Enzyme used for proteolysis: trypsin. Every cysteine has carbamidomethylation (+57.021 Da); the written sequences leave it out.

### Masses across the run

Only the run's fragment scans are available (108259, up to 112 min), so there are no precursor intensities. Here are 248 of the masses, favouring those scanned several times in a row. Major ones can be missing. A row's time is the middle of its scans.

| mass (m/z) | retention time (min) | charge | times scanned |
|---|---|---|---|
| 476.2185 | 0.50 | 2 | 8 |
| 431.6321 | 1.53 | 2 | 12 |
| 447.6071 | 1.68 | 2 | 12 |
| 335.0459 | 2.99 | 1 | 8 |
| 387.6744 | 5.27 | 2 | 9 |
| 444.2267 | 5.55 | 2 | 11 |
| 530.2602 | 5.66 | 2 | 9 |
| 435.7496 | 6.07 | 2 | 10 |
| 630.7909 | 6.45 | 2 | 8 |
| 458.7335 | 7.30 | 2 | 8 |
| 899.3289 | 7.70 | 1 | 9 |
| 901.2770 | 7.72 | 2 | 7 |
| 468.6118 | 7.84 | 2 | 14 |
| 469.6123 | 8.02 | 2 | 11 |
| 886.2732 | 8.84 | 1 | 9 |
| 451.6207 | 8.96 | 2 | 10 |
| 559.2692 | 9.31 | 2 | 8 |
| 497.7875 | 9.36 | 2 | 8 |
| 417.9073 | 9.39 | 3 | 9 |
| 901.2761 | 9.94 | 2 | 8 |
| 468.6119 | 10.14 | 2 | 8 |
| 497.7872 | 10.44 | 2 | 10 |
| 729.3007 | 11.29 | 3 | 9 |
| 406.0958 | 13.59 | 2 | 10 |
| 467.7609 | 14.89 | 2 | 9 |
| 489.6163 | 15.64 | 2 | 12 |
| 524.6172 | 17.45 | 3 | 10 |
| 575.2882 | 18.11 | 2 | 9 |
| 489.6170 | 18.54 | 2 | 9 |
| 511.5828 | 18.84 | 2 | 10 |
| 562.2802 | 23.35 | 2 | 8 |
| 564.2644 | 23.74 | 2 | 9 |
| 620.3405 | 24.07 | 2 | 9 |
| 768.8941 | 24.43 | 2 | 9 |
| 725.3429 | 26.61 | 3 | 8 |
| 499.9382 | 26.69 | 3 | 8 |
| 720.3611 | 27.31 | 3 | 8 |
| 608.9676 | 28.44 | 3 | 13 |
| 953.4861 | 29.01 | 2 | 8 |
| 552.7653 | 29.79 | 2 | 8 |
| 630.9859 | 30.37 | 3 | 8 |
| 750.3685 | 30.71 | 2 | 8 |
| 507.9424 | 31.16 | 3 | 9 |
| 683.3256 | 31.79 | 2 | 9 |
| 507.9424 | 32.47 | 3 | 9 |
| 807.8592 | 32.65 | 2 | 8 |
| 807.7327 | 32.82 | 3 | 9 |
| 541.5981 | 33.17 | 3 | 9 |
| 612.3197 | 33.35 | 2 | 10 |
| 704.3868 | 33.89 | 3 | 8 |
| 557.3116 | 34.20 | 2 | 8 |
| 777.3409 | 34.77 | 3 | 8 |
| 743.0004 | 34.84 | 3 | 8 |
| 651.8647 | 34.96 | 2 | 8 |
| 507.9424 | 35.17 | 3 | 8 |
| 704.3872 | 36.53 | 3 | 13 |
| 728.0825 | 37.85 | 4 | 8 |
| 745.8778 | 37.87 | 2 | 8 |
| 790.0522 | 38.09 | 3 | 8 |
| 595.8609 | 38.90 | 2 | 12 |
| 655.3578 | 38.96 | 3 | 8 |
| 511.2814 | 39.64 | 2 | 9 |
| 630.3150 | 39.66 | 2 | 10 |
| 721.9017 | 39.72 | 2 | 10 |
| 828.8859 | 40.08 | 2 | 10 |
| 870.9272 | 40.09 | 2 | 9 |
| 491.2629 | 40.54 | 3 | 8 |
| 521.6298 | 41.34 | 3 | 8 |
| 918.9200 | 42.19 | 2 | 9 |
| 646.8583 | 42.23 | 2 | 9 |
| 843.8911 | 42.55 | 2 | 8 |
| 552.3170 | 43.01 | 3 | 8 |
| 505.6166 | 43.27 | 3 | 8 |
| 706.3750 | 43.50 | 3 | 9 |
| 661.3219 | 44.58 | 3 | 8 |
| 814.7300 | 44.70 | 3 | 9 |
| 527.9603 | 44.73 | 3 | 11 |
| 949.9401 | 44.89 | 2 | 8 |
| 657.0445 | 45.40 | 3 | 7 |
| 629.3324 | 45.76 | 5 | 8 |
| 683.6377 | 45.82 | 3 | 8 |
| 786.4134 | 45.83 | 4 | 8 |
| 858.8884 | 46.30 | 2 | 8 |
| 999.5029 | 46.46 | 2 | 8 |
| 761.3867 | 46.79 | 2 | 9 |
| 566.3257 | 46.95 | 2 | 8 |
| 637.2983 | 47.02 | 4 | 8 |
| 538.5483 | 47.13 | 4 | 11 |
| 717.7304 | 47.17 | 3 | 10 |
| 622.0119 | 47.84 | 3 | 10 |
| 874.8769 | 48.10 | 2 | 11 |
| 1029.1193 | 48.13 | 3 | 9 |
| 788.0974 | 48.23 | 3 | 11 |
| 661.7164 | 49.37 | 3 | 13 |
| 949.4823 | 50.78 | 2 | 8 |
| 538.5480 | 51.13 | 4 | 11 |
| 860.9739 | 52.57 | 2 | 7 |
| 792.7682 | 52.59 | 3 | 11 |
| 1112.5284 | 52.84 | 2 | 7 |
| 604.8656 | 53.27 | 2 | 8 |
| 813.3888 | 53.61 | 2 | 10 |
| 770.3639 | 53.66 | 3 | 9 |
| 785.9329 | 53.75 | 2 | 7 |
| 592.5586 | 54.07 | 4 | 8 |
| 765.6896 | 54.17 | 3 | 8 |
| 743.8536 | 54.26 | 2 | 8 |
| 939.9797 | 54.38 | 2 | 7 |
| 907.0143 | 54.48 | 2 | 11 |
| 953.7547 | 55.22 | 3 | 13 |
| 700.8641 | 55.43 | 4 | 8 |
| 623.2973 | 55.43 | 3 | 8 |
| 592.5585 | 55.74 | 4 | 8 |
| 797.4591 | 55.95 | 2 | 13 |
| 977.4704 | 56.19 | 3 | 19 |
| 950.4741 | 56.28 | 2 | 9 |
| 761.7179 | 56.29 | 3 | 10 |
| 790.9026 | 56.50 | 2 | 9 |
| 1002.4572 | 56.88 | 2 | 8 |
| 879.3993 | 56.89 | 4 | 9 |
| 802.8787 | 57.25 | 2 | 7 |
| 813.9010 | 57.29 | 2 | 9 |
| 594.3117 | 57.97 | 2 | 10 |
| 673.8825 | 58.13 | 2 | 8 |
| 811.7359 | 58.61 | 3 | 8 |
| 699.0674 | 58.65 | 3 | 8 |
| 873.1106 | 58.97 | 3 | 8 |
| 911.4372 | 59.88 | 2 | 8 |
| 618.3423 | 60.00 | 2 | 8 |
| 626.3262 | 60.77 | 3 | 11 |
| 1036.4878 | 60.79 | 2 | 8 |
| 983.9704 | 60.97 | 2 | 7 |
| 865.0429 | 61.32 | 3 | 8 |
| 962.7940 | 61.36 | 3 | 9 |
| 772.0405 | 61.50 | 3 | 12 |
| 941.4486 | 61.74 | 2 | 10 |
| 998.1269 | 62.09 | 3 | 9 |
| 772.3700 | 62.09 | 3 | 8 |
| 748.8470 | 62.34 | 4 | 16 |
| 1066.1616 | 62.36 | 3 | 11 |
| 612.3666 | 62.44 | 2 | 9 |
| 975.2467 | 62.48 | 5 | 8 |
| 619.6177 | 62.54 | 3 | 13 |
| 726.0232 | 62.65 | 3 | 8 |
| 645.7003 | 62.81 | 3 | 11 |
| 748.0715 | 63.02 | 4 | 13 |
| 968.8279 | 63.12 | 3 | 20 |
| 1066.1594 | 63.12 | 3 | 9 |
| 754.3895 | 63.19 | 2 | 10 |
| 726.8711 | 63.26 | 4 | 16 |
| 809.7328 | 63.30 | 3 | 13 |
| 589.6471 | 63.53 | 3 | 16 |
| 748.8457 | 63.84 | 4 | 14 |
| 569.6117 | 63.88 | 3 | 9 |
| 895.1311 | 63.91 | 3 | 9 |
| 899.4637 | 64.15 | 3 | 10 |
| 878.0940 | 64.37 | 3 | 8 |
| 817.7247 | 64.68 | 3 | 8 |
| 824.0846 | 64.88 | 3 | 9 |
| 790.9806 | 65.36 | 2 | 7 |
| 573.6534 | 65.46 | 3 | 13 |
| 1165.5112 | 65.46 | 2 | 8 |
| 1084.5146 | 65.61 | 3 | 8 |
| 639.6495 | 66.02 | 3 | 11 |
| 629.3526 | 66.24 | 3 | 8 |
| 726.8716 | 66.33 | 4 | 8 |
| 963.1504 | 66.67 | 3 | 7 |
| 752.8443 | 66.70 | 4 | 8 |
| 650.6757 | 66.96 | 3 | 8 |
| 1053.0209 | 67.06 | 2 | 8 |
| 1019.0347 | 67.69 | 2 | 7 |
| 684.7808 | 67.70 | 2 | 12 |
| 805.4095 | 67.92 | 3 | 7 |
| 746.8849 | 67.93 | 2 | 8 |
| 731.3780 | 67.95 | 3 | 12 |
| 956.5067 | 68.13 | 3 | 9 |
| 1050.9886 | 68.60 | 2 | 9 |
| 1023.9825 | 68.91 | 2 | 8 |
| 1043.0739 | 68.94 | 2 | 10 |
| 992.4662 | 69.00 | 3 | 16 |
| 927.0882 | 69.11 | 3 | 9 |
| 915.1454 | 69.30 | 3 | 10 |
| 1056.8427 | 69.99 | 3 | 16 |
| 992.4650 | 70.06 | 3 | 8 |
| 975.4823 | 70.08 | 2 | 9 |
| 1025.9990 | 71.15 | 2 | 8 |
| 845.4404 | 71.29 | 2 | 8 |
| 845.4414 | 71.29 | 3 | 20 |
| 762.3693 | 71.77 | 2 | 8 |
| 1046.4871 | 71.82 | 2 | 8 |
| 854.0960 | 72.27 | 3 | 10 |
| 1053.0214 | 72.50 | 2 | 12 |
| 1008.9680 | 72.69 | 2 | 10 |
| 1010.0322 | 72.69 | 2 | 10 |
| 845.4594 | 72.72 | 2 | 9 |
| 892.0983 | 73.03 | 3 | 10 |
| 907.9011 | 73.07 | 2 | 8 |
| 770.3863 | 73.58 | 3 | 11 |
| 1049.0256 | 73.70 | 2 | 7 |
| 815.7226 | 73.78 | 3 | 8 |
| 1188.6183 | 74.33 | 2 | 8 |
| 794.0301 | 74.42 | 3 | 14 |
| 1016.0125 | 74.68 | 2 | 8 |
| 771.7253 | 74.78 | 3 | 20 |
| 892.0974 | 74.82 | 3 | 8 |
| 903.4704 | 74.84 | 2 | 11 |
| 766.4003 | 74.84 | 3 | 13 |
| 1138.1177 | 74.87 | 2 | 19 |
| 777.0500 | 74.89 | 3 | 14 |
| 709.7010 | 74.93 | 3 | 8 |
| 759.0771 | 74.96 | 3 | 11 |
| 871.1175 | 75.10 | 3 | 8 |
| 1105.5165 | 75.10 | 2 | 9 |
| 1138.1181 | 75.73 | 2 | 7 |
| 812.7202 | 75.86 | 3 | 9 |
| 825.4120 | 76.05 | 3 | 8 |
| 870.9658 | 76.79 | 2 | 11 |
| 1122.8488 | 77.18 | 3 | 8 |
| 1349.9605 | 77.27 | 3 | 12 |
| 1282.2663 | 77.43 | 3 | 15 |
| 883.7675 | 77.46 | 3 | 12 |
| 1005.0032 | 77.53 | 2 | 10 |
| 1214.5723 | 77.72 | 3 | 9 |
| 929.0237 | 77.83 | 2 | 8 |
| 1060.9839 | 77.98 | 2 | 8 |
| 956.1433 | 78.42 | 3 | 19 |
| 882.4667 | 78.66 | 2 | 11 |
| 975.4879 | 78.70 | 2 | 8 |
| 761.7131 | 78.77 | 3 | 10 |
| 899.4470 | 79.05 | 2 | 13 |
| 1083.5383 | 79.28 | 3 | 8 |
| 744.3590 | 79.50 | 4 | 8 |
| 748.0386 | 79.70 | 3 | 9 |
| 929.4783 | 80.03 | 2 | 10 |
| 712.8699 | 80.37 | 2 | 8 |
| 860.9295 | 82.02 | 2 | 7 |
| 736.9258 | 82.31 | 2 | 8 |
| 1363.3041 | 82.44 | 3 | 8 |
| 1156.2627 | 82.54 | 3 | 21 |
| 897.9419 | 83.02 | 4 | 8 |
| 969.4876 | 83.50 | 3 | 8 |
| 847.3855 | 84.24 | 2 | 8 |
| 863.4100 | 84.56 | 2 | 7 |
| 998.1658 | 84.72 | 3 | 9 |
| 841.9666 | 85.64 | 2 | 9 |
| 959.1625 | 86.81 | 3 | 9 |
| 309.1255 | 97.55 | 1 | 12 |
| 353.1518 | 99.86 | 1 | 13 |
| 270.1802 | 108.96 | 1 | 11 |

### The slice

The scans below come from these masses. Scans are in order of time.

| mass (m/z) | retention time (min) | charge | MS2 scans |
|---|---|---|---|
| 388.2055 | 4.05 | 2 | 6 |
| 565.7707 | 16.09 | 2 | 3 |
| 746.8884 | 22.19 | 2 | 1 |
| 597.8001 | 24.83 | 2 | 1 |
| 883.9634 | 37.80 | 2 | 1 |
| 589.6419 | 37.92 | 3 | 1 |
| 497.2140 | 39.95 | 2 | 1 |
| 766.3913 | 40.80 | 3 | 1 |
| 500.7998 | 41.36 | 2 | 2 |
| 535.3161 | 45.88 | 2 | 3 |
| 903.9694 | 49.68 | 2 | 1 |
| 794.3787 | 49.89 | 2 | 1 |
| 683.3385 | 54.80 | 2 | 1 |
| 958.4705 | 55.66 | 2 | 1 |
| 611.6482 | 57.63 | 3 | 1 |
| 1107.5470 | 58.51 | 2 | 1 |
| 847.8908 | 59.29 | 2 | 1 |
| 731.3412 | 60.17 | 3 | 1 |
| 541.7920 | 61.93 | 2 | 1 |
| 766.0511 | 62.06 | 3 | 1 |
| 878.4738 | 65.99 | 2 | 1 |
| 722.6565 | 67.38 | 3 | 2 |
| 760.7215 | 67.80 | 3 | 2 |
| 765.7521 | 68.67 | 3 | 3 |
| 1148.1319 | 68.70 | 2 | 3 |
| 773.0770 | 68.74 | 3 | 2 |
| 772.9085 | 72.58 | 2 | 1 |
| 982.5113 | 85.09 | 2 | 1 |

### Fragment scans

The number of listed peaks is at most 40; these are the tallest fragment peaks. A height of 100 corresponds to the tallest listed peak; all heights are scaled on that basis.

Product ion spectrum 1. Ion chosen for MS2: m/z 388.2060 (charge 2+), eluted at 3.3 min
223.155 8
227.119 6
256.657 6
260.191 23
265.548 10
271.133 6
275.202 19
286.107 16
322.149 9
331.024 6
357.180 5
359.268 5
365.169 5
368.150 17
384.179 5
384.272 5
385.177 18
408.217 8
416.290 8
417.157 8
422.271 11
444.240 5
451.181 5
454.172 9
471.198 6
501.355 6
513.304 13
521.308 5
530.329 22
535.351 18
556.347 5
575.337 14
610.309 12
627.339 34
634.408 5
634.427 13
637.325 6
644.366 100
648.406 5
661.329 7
Matches:
1. MNNGIVK (0.70)
2. something else (0.30)
Annotated peaks:
- y3, 359.268
- y4, 416.290
- b4, 417.157
- y5-NH3, 513.304
- y5, 530.329
- y6-NH3, 627.339
- y6, 644.366

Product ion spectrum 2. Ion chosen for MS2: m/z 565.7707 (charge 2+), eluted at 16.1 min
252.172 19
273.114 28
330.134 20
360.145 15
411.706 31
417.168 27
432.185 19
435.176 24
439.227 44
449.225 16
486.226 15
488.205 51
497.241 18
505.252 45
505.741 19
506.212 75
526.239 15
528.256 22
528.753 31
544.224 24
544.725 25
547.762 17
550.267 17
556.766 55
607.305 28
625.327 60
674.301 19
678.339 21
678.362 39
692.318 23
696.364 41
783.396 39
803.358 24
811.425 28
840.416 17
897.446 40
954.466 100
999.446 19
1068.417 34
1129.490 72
Matches:
1. KYFSVASGGGTG (0.99)
Annotated peaks:
- y4-H2O, 273.114
- y5-H2O, 330.134
- b8-H2O++, 411.706
- y6-H2O, 417.168
- y6, 435.176
- b3, 439.227
- b9++, 449.225
- y7-H2O, 488.205
- y7, 506.212
- b11++, 528.256
- prec-H2O++, 556.766
- b5, 625.327
- y9-H2O, 674.301
- b6-H2O, 678.362
- y9, 692.318
- b6, 696.364
- b7, 783.396
- b8, 840.416
- b9, 897.446
- b10, 954.466

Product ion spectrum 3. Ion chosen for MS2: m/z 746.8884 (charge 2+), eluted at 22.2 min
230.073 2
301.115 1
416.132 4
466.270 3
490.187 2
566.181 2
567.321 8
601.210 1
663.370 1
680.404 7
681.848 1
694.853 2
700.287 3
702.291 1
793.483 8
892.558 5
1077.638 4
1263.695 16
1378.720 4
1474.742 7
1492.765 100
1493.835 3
Matches:
1. NDGEGQVILTYKR (0.90)
2. NDGEGQVLLTYKR (0.10)
Annotated peaks for the leading candidate:
- b2, 230.073
- b4, 416.132
- y3, 466.270
- y4, 567.321
- b6, 601.210
- y5-NH3, 663.370
- y5, 680.404
- b7, 700.287
- y6, 793.483
- y7, 892.558
- y9, 1077.638
- y11, 1263.695
- y12, 1378.720
- prec, 1492.765

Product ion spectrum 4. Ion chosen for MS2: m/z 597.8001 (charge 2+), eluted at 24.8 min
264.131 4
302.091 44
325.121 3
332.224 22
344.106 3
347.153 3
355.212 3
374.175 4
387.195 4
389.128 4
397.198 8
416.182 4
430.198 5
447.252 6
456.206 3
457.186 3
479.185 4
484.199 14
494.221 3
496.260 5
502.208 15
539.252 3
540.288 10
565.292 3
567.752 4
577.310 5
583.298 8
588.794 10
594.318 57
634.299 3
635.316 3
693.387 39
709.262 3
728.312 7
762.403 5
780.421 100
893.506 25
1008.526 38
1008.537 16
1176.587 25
Matches:
1. DADLSVFDGKK (0.99)
Annotated peaks:
- b3, 302.091
- y3, 332.224
- y4, 447.252
- b5-H2O, 484.199
- y9-NH3++, 496.260
- b5, 502.208
- y10++, 540.288
- prec-H2O++, 588.794
- y5, 594.318
- y6, 693.387
- y7-H2O, 762.403
- y7, 780.421
- y8, 893.506
- y9, 1008.537

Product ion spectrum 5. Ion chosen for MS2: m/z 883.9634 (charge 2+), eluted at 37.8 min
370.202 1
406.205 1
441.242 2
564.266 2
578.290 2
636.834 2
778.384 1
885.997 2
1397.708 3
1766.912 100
Matches:
1. AGAAVAHEAALQISAMGAK (0.60)
2. something else (0.40)
Annotated peaks:
- b5, 370.202
- y4, 406.205
- b6, 441.242
- y6, 564.266
- b7, 578.290
- b14-H2O++, 636.834
- b9, 778.384
- y14, 1397.708
- prec, 1766.912

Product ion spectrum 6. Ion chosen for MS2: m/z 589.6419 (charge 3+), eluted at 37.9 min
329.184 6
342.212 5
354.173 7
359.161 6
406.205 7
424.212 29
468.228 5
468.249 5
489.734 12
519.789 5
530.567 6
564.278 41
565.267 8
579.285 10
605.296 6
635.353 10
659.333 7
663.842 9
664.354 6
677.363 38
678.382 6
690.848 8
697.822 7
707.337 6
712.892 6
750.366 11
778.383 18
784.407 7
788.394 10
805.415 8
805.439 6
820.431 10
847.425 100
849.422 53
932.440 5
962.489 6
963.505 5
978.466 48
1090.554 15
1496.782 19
Matches:
1. AGAAVAHEAALQISAMGAK (0.99)
Annotated peaks:
- b8++, 354.173
- y4, 406.205
- y6, 564.278
- y13++, 663.842
- y7, 677.363
- y14-NH3++, 690.848
- b8, 707.337
- b9, 778.383
- y16++, 784.407
- y8-NH3, 788.394
- y8, 805.415
- b10, 849.422
- b11, 962.489
- b12, 1090.554
- y15, 1496.782

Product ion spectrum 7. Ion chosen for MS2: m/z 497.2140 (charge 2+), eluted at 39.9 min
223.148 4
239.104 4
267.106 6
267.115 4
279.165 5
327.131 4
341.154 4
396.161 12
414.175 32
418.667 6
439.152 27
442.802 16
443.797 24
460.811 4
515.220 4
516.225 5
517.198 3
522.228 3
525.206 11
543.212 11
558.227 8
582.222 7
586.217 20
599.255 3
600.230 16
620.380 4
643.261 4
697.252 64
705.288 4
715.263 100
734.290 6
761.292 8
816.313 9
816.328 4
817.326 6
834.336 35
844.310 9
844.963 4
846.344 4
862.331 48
Matches:
1. EFHEGDFI (0.98)
Annotated peaks:
- int(HE), 267.106
- y2, 279.165
- b3-H2O, 396.161
- b3, 414.175
- int(HEGD), 439.152
- a4, 515.220
- b4-H2O, 525.206
- b4, 543.212
- b5-H2O, 582.222
- b5, 600.230
- b6-H2O, 697.252
- b6, 715.263
- a7, 834.336
- b7-H2O, 844.310
- b7, 862.331

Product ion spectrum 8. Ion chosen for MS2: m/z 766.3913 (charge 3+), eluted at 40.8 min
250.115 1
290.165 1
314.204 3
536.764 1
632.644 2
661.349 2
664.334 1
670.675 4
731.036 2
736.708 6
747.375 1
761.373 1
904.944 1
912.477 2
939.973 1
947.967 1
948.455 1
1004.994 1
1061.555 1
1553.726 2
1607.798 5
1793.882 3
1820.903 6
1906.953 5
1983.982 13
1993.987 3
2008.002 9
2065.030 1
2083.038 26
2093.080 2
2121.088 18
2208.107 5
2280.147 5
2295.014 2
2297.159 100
Matches:
1. TIVYNVNHETLTKEDHIISA (0.99)
Annotated peaks:
- y3, 290.165
- b3, 314.204
- y13++, 747.375
- y8, 912.477
- b16++, 947.967
- y14, 1607.798
- y16, 1820.903
- y17, 1983.982
- b17, 2008.002
- y18-H2O, 2065.030
- y18, 2083.038
- a18, 2093.080
- b18, 2121.088
- b19, 2208.107
- prec, 2297.159

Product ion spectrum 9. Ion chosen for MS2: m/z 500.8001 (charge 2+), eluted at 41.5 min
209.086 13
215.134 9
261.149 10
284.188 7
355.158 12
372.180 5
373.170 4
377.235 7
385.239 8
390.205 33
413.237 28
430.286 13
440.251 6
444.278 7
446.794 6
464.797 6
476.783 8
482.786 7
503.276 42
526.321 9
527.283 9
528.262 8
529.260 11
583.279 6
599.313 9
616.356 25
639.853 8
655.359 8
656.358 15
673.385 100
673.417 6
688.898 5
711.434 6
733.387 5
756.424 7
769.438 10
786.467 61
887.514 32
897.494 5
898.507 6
Matches:
1. ITGILADAVK (0.45)
2. LTLGIIENK (0.40)
3. something else (0.15)
Annotated peaks for the leading candidate:
- b2, 215.134
- b4, 385.239
- int(ILAD), 413.237
- y5, 503.276
- y6, 616.356
- y7-H2O, 711.434
- y8-NH3, 769.438
- y8, 786.467
- y9, 887.514

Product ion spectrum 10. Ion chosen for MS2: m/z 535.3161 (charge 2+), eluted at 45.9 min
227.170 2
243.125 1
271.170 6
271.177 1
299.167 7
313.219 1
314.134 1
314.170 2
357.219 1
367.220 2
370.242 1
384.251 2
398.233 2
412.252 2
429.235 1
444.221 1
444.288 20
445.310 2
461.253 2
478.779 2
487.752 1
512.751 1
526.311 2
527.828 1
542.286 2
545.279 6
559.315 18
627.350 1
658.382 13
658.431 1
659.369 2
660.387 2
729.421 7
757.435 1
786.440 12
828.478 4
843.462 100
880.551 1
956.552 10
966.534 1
Matches:
1. LLGGAVDGLVR (0.99)
Annotated peaks:
- int(LGGA), 299.167
- y3-NH3, 370.242
- b5, 412.252
- y4, 444.288
- y10++, 478.779
- prec-H2O++, 526.311
- y5-NH3, 542.286
- y5, 559.315
- y6, 658.382
- y7, 729.421
- y8, 786.440
- y9, 843.462
- y10, 956.552

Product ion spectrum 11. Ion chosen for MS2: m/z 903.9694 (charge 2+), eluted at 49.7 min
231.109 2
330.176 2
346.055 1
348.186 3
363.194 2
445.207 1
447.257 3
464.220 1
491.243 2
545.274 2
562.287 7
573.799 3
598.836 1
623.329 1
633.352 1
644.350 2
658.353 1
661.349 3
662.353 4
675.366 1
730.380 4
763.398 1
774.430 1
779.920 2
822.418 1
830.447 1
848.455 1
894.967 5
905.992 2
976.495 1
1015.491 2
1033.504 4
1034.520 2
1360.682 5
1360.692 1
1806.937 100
Matches:
1. FTVVDVIGEEKVEQSK (0.99)
Annotated peaks:
- b2-H2O, 231.109
- b3-H2O, 330.176
- b3, 348.186
- b4, 447.257
- y4, 491.243
- b5, 562.287
- y10++, 573.799
- y11++, 623.329
- a6, 633.352
- b6, 661.349
- y13++, 730.380
- b7, 774.430
- y14++, 779.920
- b15-NH3++, 822.418
- y15++, 830.447
- prec-H2O++, 894.967
- y8, 976.495
- y9-H2O, 1015.491
- y9, 1033.504
- y12, 1360.692
- prec, 1806.937

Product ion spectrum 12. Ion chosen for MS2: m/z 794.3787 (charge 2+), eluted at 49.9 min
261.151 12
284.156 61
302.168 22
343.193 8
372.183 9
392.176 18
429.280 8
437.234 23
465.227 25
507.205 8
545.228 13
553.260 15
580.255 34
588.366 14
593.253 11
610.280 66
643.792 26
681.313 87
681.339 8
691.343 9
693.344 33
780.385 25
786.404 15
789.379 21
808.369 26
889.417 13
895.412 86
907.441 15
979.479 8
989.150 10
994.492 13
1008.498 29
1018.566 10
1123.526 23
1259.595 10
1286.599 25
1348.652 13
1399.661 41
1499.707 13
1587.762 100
Matches:
1. STLYDIDVAGYENK (0.99)
Annotated peaks:
- y2, 261.151
- b3-H2O, 284.156
- b3, 302.168
- y3-H2O, 372.183
- b4, 465.227
- int(YDID), 507.205
- y4, 553.260
- b5, 580.255
- y5-NH3, 593.253
- y5, 610.280
- y11++, 643.792
- y6, 681.313
- y12-H2O++, 691.343
- b6, 693.344
- y7, 780.385
- b7, 808.369
- b8-H2O, 889.417
- y8, 895.412
- b8, 907.441
- y9, 1008.498
- y10, 1123.526
- y11, 1286.599
- y12, 1399.661

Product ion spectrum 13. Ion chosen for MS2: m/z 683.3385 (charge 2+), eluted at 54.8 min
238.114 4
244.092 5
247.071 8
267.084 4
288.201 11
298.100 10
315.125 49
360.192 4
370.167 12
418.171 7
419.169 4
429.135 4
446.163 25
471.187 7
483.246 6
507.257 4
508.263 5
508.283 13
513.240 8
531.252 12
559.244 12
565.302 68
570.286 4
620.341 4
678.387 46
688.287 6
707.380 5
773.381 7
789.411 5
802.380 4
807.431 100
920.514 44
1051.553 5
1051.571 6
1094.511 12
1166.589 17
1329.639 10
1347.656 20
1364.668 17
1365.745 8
Matches:
1. AQDMIELGGYIR (0.99)
Annotated peaks:
- int(QD), 244.092
- int(DM), 247.071
- y2, 288.201
- b3-NH3, 298.100
- b3, 315.125
- a4, 418.171
- b4-NH3, 429.135
- b4, 446.163
- y4, 508.283
- a5, 531.252
- b5, 559.244
- y5, 565.302
- y6, 678.387
- b6, 688.287
- y7-H2O, 789.411
- y7, 807.431
- y8, 920.514
- y9, 1051.553
- y10, 1166.589

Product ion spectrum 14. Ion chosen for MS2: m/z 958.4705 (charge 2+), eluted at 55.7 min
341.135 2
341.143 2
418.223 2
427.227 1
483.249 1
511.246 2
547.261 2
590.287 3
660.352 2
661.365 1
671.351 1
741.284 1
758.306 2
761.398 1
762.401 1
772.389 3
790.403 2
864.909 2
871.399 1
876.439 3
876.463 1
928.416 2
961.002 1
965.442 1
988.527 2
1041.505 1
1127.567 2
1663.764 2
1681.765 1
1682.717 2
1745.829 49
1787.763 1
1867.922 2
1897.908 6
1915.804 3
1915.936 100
Matches:
1. GLPNESCGLLGGTIEGDVK (0.90)
Annotated peaks:
- int(PNE), 341.143
- y4, 418.223
- a5, 483.249
- b5, 511.246
- y5, 547.261
- y6, 660.352
- b7-NH3, 741.284
- b7, 758.306
- y7, 761.398
- y17-NH3++, 864.909
- b9, 928.416
- y10, 988.527
- b10, 1041.505
- y17, 1745.829
- prec, 1915.936

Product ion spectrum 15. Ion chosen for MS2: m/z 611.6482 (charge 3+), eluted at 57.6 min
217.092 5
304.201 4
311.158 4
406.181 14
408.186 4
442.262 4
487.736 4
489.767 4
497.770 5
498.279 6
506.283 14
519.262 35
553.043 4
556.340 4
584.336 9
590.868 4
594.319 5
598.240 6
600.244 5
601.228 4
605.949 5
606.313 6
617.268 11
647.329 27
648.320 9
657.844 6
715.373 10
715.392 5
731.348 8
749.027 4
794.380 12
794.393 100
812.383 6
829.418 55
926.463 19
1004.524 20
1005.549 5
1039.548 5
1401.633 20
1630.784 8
Matches:
1. VLKDAGMNPIFQLACR (0.99)
Annotated peaks:
- y3, 406.181
- y4, 519.262
- a6, 556.340
- b6, 584.336
- y5, 647.329
- b12++, 657.844
- b7, 715.373
- y6, 794.393
- b8-NH3, 812.383
- b8, 829.418
- b9, 926.463
- y8, 1004.524
- b10, 1039.548

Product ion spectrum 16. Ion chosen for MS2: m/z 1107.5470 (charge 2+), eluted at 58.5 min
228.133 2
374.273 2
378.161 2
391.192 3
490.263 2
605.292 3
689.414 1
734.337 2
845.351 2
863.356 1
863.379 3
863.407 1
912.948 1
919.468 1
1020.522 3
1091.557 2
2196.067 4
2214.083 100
Matches:
1. LNYVDEEIFATDDTVDKVK (0.99)
Annotated peaks:
- b2, 228.133
- y3, 374.273
- b3, 391.192
- b4, 490.263
- b5, 605.292
- y6, 689.414
- b6, 734.337
- b7-H2O, 845.351
- b7, 863.379
- y8, 919.468
- y9, 1020.522
- y10, 1091.557
- prec, 2214.083

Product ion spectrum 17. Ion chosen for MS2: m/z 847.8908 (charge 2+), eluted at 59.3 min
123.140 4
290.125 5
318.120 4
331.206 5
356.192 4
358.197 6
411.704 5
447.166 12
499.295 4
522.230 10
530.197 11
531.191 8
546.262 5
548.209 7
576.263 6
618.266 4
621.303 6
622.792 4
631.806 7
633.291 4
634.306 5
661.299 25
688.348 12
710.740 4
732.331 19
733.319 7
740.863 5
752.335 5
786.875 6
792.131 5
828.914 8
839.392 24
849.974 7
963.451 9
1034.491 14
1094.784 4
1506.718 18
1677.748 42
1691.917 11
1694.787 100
Matches:
1. WMETLADLNVCSQK (0.90)
Annotated peaks:
- a2, 290.125
- b2, 318.120
- b3, 447.166
- y4, 522.230
- b4-H2O, 530.197
- b4, 548.209
- y5, 621.303
- b5, 661.299
- b6, 732.331
- prec-NH3++, 839.392
- y8, 963.451
- y9, 1034.491
- prec, 1694.787

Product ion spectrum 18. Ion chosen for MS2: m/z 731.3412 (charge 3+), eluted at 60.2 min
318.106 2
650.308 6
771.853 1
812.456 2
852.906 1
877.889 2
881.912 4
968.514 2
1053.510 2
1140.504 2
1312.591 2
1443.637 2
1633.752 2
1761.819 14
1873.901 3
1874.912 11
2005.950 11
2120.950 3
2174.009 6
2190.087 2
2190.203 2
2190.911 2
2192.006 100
Matches:
1. ADMLGADKIHMEMVPDFSGK (0.99)
Annotated peaks:
- b3, 318.106
- y6, 650.308
- b14++, 771.853
- y15++, 852.906
- b16++, 877.889
- y10, 1140.504
- b12, 1312.591
- b13, 1443.637
- y14, 1633.752
- y16, 1761.819
- y17, 1874.912
- y18, 2005.950
- y19, 2120.950
- prec, 2192.006

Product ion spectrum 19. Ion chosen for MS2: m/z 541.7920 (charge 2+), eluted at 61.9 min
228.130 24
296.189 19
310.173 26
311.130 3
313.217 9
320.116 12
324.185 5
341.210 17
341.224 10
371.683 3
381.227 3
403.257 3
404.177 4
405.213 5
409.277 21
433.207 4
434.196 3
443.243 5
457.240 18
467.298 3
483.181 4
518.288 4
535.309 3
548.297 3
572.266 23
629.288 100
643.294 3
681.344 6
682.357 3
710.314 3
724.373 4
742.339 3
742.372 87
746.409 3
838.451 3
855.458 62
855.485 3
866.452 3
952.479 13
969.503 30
Matches:
1. LNLLGDFYK (0.99)
Annotated peaks:
- b2, 228.130
- y2, 310.173
- a3, 313.217
- b3-NH3, 324.185
- b3, 341.210
- y6++, 371.683
- int(LGDF), 433.207
- y3, 457.240
- int(GDFY), 483.181
- y4, 572.266
- y5, 629.288
- y6-H2O, 724.373
- y6, 742.372
- y7, 855.458
- y8-NH3, 952.479
- y8, 969.503

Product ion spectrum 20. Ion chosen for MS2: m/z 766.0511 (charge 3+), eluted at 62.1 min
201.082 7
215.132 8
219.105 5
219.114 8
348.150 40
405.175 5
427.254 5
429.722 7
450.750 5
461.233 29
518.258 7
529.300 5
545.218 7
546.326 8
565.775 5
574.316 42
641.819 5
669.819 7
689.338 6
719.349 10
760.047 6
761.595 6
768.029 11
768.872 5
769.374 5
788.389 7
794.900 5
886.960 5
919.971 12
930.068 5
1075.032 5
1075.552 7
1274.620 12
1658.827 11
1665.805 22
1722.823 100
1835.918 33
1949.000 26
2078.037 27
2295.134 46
Matches:
1. FAELLGEVVTDSTEKNLQM[+15.9949]R (0.90)
Annotated peaks:
- b2, 219.114
- b3, 348.150
- int(AELL), 427.254
- b4, 461.233
- y8++, 518.258
- a5, 546.326
- b5, 574.316
- y11++, 669.819
- y12++, 719.349
- prec-H2O+++, 760.047
- y13++, 768.872
- y13++ isotope, 769.374
- y6-NH3, 788.389
- y19++, 1075.032
- y11-CH4SO, 1274.620
- y15-CH4SO, 1658.827
- y14, 1665.805
- y15, 1722.823
- y16, 1835.918
- y17, 1949.000
- y18, 2078.037

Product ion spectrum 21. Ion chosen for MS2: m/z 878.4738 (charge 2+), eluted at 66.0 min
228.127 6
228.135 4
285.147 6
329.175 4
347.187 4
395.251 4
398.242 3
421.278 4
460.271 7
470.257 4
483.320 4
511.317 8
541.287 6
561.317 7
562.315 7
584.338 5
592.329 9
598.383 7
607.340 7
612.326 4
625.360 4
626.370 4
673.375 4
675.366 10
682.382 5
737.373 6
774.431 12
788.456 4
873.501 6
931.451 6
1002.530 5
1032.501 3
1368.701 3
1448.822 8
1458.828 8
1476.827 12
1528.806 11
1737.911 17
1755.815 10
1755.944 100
Matches:
1. LNLGLNEEVVNTLAEK (0.99)
Annotated peaks:
- b2, 228.135
- y3-H2O, 329.175
- y3, 347.187
- b4, 398.242
- y4, 460.271
- b5, 511.317
- y5, 561.317
- b6-H2O, 607.340
- b6, 625.360
- y6, 675.366
- b7-NH3, 737.373
- y7, 774.431
- y8, 873.501
- y9, 1002.530
- y14, 1528.806

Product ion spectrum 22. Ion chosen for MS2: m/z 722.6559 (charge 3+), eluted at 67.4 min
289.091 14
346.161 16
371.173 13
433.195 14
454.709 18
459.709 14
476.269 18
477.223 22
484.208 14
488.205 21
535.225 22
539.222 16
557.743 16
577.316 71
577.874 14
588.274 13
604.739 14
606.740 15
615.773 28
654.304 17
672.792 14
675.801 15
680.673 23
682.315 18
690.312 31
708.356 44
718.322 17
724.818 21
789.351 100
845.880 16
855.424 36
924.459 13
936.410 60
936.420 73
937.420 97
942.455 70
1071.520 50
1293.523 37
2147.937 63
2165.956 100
Matches:
1. SDREVMAFCQSFMTELSK (0.99)
Annotated peaks:
- b8-H2O++, 459.709
- y4, 476.269
- b4, 488.205
- y5, 577.316
- y10++, 615.773
- y6, 708.356
- b7, 789.351
- y7, 855.424
- b8, 936.420
- y8, 942.455
- b11-H2O, 1293.523
- prec, 2165.956

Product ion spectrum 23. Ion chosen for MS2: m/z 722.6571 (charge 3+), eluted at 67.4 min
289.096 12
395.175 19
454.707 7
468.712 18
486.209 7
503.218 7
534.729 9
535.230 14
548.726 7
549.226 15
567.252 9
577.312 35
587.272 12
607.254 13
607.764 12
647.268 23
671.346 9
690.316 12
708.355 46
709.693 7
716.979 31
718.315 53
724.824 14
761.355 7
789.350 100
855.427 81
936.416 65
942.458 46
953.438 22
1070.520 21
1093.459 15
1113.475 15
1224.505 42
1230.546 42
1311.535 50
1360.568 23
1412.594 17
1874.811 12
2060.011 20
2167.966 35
The same precursor as scan 22 and at about the same time. Recurring here: scan 22's b7, b8, y5, y6, y7 and y8.
Matches:
1. SDREVMAFCQSFMTELSK (0.99)
Annotated peaks:
- int(CQ), 289.096
- b7++, 395.175
- b8++, 468.712
- b9++, 548.726
- y5, 577.312
- b5, 587.272
- y10-NH3++, 607.254
- b11-H2O++, 647.268
- a6, 690.316
- y6, 708.355
- prec-NH3+++, 716.979
- b6, 718.315
- y12++, 724.824
- a7, 761.355
- b7, 789.350
- y7, 855.427
- b8, 936.416
- y8, 942.458
- y9, 1070.520
- b10, 1224.505
- y10, 1230.546
- b11, 1311.535
- y11-NH3, 1360.568

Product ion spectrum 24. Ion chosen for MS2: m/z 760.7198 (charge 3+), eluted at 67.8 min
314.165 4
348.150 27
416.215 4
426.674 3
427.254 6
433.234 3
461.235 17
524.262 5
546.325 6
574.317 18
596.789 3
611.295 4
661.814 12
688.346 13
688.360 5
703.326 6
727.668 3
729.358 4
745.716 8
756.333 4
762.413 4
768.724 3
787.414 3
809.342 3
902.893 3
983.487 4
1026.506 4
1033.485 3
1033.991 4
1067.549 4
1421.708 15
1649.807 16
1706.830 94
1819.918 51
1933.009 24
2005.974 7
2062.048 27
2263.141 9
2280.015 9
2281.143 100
Against scan 20, the neutral mass is about 15.99 Da lighter. Recurring here: that scan's b3, b4 and b5. Moved by the same mass, divided by the ion's charge: that scan's y11++ to 661.814, y14 to 1649.807, y15 to 1706.830, y16 to 1819.918, y17 to 1933.009.
Matches:
1. FAELLGEVVTDSTEKNLQMR (0.90)
Annotated peaks:
- b3, 348.150
- int(AELL), 427.254
- b4, 461.235
- a5, 546.325
- b5, 574.317
- y10++, 611.295
- y11++, 661.814
- y12, 1421.708
- y14, 1649.807
- y15, 1706.830
- y16, 1819.918
- y17, 1933.009
- y18, 2062.048

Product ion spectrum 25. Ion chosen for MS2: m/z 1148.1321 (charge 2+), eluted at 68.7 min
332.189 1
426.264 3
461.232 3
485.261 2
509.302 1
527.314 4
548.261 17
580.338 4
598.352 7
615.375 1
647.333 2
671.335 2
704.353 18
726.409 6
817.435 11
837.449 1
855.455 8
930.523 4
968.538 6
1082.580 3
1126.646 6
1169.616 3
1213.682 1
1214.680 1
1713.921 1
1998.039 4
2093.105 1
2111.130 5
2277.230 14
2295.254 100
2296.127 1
Matches:
1. AILQTAQELNSPVILGVSEGAGK (0.99)
Annotated peaks:
- y4, 332.189
- b4, 426.264
- y5, 461.232
- b5-H2O, 509.302
- b5, 527.314
- y6, 548.261
- b6-H2O, 580.338
- b6, 598.352
- y7, 647.333
- y8, 704.353
- b7, 726.409
- y9, 817.435
- b8-H2O, 837.449
- b8, 855.455
- y10, 930.523
- b9, 968.538
- b10, 1082.580
- y12, 1126.646
- b11, 1169.616
- y13, 1213.682
- y13 isotope, 1214.680
- y20, 1998.039
- y21-H2O, 2093.105
- y21, 2111.130
- prec, 2295.254

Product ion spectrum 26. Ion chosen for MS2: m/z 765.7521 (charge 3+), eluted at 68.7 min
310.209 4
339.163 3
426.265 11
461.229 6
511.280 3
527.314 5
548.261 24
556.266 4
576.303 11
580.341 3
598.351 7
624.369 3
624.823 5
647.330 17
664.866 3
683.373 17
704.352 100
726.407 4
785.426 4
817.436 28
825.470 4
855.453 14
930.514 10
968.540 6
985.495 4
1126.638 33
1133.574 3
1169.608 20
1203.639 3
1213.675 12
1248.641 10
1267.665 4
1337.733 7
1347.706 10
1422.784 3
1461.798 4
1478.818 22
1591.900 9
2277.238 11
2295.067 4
Same neutral mass as scan 25, in a different charge state and at about the same time. Recurring here: that scan's y5, y6, y7, y8, y9, y10, y12 and y13.
Matches:
1. AILQTAQELNSPVILGVSEGAGK (0.99)
Annotated peaks:
- int(PVI), 310.209
- b4, 426.265
- y5, 461.229
- b5, 527.314
- y6, 548.261
- b6-H2O, 580.341
- b6, 598.351
- y7, 647.330
- y8, 704.352
- b7, 726.407
- y16++, 785.426
- y9, 817.436
- b8, 855.453
- y10, 930.514
- b9, 968.540
- y12, 1126.638
- b11, 1169.608
- y13, 1213.675
- b12-H2O, 1248.641
- b13-H2O, 1347.706
- y15-H2O, 1422.784
- b14-NH3, 1461.798
- b14, 1478.818
- b15, 1591.900

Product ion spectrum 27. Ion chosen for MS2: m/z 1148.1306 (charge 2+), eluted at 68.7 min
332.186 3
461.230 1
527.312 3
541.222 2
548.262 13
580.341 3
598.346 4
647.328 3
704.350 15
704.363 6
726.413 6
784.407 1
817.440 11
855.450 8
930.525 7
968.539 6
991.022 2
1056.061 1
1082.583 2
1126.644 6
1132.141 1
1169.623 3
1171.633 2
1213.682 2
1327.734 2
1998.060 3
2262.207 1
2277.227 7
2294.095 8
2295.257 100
Same precursor as scan 25 and at about the same time. Recurring here: scan 25's y6, y7, y8, y9, y10, y12, y13 and y20.
Matches:
1. AILQTAQELNSPVILGVSEGAGK (0.99)
Annotated peaks:
- y4, 332.186
- y5, 461.230
- b5, 527.312
- y6, 548.262
- b6-H2O, 580.341
- b6, 598.346
- y7, 647.328
- y8, 704.363
- b7, 726.413
- y9, 817.440
- b8, 855.450
- y10, 930.525
- b9, 968.539
- y20-NH3++, 991.022
- y21++, 1056.061
- b10, 1082.583
- y12, 1126.644
- b11, 1169.623
- y13, 1213.682
- y14, 1327.734
- y20, 1998.060
- prec, 2295.257

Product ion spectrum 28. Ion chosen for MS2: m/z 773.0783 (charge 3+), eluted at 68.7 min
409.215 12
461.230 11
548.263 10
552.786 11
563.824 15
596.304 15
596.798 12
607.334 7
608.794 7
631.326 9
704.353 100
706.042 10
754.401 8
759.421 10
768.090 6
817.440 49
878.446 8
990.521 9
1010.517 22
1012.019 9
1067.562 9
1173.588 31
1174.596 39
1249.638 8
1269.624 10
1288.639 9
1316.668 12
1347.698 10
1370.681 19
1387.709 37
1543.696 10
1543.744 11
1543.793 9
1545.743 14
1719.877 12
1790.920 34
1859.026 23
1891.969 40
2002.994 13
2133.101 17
Against scan 25, the neutral mass is about 21.96 Da heavier. Recurring here: scan 25's y5, y6, y8 and y9. Shifted by that mass: that scan's b9 to 990.521, y21 to 2133.101.
Matches:
1. AILQTAQELNSPVILGVSEGAGK and a sodium ion in place of a proton (+21.982 Da), position not fixed by the fragments (0.90)
Annotated peaks:
- y9++, 409.215
- y5, 461.230
- y6, 548.263
- y12++, 563.824
- y13++, 607.334
- y8, 704.353
- y9, 817.440
- b9, 990.521
- y20++, 1010.517
- b11-H2O, 1173.588
- b11-H2O isotope, 1174.596
- b12, 1288.639
- b13-NH3, 1370.681
- b13, 1387.709
- y17, 1719.877
- y18, 1790.920
- y19, 1891.969
- y20-NH3, 2002.994
- y21, 2133.101

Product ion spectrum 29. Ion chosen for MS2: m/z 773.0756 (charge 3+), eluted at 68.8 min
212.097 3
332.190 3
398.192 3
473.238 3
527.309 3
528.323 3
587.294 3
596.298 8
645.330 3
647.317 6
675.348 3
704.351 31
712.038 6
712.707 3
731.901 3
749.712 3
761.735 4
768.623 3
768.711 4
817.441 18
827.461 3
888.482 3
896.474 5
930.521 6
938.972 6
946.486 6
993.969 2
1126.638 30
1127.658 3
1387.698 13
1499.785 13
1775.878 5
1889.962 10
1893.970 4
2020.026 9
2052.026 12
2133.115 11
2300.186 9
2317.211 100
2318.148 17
Same neutral mass and time as scan 28, whose b13, y8, y9 and y21 recur. So it is probably the same peptide, although on its own this scan gives no match.
Matches: no reliable match

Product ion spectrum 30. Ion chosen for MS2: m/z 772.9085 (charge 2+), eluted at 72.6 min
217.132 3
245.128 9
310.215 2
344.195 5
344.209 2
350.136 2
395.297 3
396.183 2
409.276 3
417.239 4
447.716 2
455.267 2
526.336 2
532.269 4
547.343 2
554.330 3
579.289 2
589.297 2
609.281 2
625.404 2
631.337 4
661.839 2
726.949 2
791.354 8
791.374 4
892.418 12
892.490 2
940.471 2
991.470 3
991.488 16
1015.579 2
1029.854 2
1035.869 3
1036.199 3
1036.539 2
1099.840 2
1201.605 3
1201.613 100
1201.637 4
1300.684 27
Matches:
1. IMVPLVTCVDELR (0.99)
Annotated peaks:
- a2, 217.132
- b2, 245.128
- b3, 344.195
- y6++, 396.183
- int(VPLV), 409.276
- y3, 417.239
- a5, 526.336
- y4, 532.269
- b5, 554.330
- y5, 631.337
- y6, 791.374
- y7, 892.418
- y8, 991.488
- y10, 1201.613
- y11, 1300.684

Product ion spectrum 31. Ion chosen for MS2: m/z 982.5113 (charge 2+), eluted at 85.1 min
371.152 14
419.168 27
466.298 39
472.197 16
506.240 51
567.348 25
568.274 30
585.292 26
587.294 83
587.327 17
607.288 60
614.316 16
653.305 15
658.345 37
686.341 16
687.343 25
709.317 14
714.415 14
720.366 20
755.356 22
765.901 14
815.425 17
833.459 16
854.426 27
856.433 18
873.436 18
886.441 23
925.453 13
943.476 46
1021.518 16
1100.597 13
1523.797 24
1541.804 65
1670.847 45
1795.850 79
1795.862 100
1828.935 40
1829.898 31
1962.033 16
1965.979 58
Matches:
1. SALQNATSVASTLLTTESAV (0.90)
Annotated peaks:
- y5, 506.240
- b6-NH3, 568.274
- b6, 585.292
- y6, 607.288
- a7, 658.345
- b7, 686.341
- y7, 720.366
- b8-H2O, 755.356
- y8, 833.459
- b9-H2O, 854.426
- b10, 943.476
- b16-H2O, 1541.804
- b17-H2O, 1670.847
- b19-NH3, 1829.898

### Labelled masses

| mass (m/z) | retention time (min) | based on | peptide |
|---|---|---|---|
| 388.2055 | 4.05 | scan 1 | MNNGIVK (uncertain) |
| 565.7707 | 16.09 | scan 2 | KYFSVASGGGTG |
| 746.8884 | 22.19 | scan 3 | NDGEGQVILTYKR |
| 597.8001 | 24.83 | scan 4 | DADLSVFDGKK |
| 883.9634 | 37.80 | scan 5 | AGAAVAHEAALQISAMGAK (uncertain) |
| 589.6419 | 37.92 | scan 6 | AGAAVAHEAALQISAMGAK |
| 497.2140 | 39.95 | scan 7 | EFHEGDFI |
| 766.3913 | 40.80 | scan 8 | TIVYNVNHETLTKEDHIISA |
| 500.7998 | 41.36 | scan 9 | ITGILADAVK (only a guess) |
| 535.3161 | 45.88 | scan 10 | LLGGAVDGLVR |
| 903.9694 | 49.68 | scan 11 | FTVVDVIGEEKVEQSK |
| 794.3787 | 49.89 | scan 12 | STLYDIDVAGYENK |
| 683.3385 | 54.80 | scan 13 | AQDMIELGGYIR |
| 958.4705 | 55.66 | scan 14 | GLPNESCGLLGGTIEGDVK |
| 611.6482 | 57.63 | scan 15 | VLKDAGMNPIFQLACR |
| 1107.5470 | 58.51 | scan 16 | LNYVDEEIFATDDTVDKVK |
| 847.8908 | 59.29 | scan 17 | WMETLADLNVCSQK |
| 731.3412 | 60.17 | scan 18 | ADMLGADKIHMEMVPDFSGK |
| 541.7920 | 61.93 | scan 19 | LNLLGDFYK |
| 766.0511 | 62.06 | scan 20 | FAELLGEVVTDSTEKNLQM[+15.9949]R |
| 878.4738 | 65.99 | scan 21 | LNLGLNEEVVNTLAEK |
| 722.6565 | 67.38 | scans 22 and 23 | SDREVMAFCQSFMTELSK |
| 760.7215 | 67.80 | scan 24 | FAELLGEVVTDSTEKNLQMR |
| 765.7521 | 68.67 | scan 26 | AILQTAQELNSPVILGVSEGAGK |
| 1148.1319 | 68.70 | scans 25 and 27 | AILQTAQELNSPVILGVSEGAGK |
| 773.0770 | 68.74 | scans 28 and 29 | AILQTAQELNSPVILGVSEGAGK + a sodium ion in place of a proton (+21.982 Da) (site open) |
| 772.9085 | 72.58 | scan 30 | IMVPLVTCVDELR |
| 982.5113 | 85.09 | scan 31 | SALQNATSVASTLLTTESAV |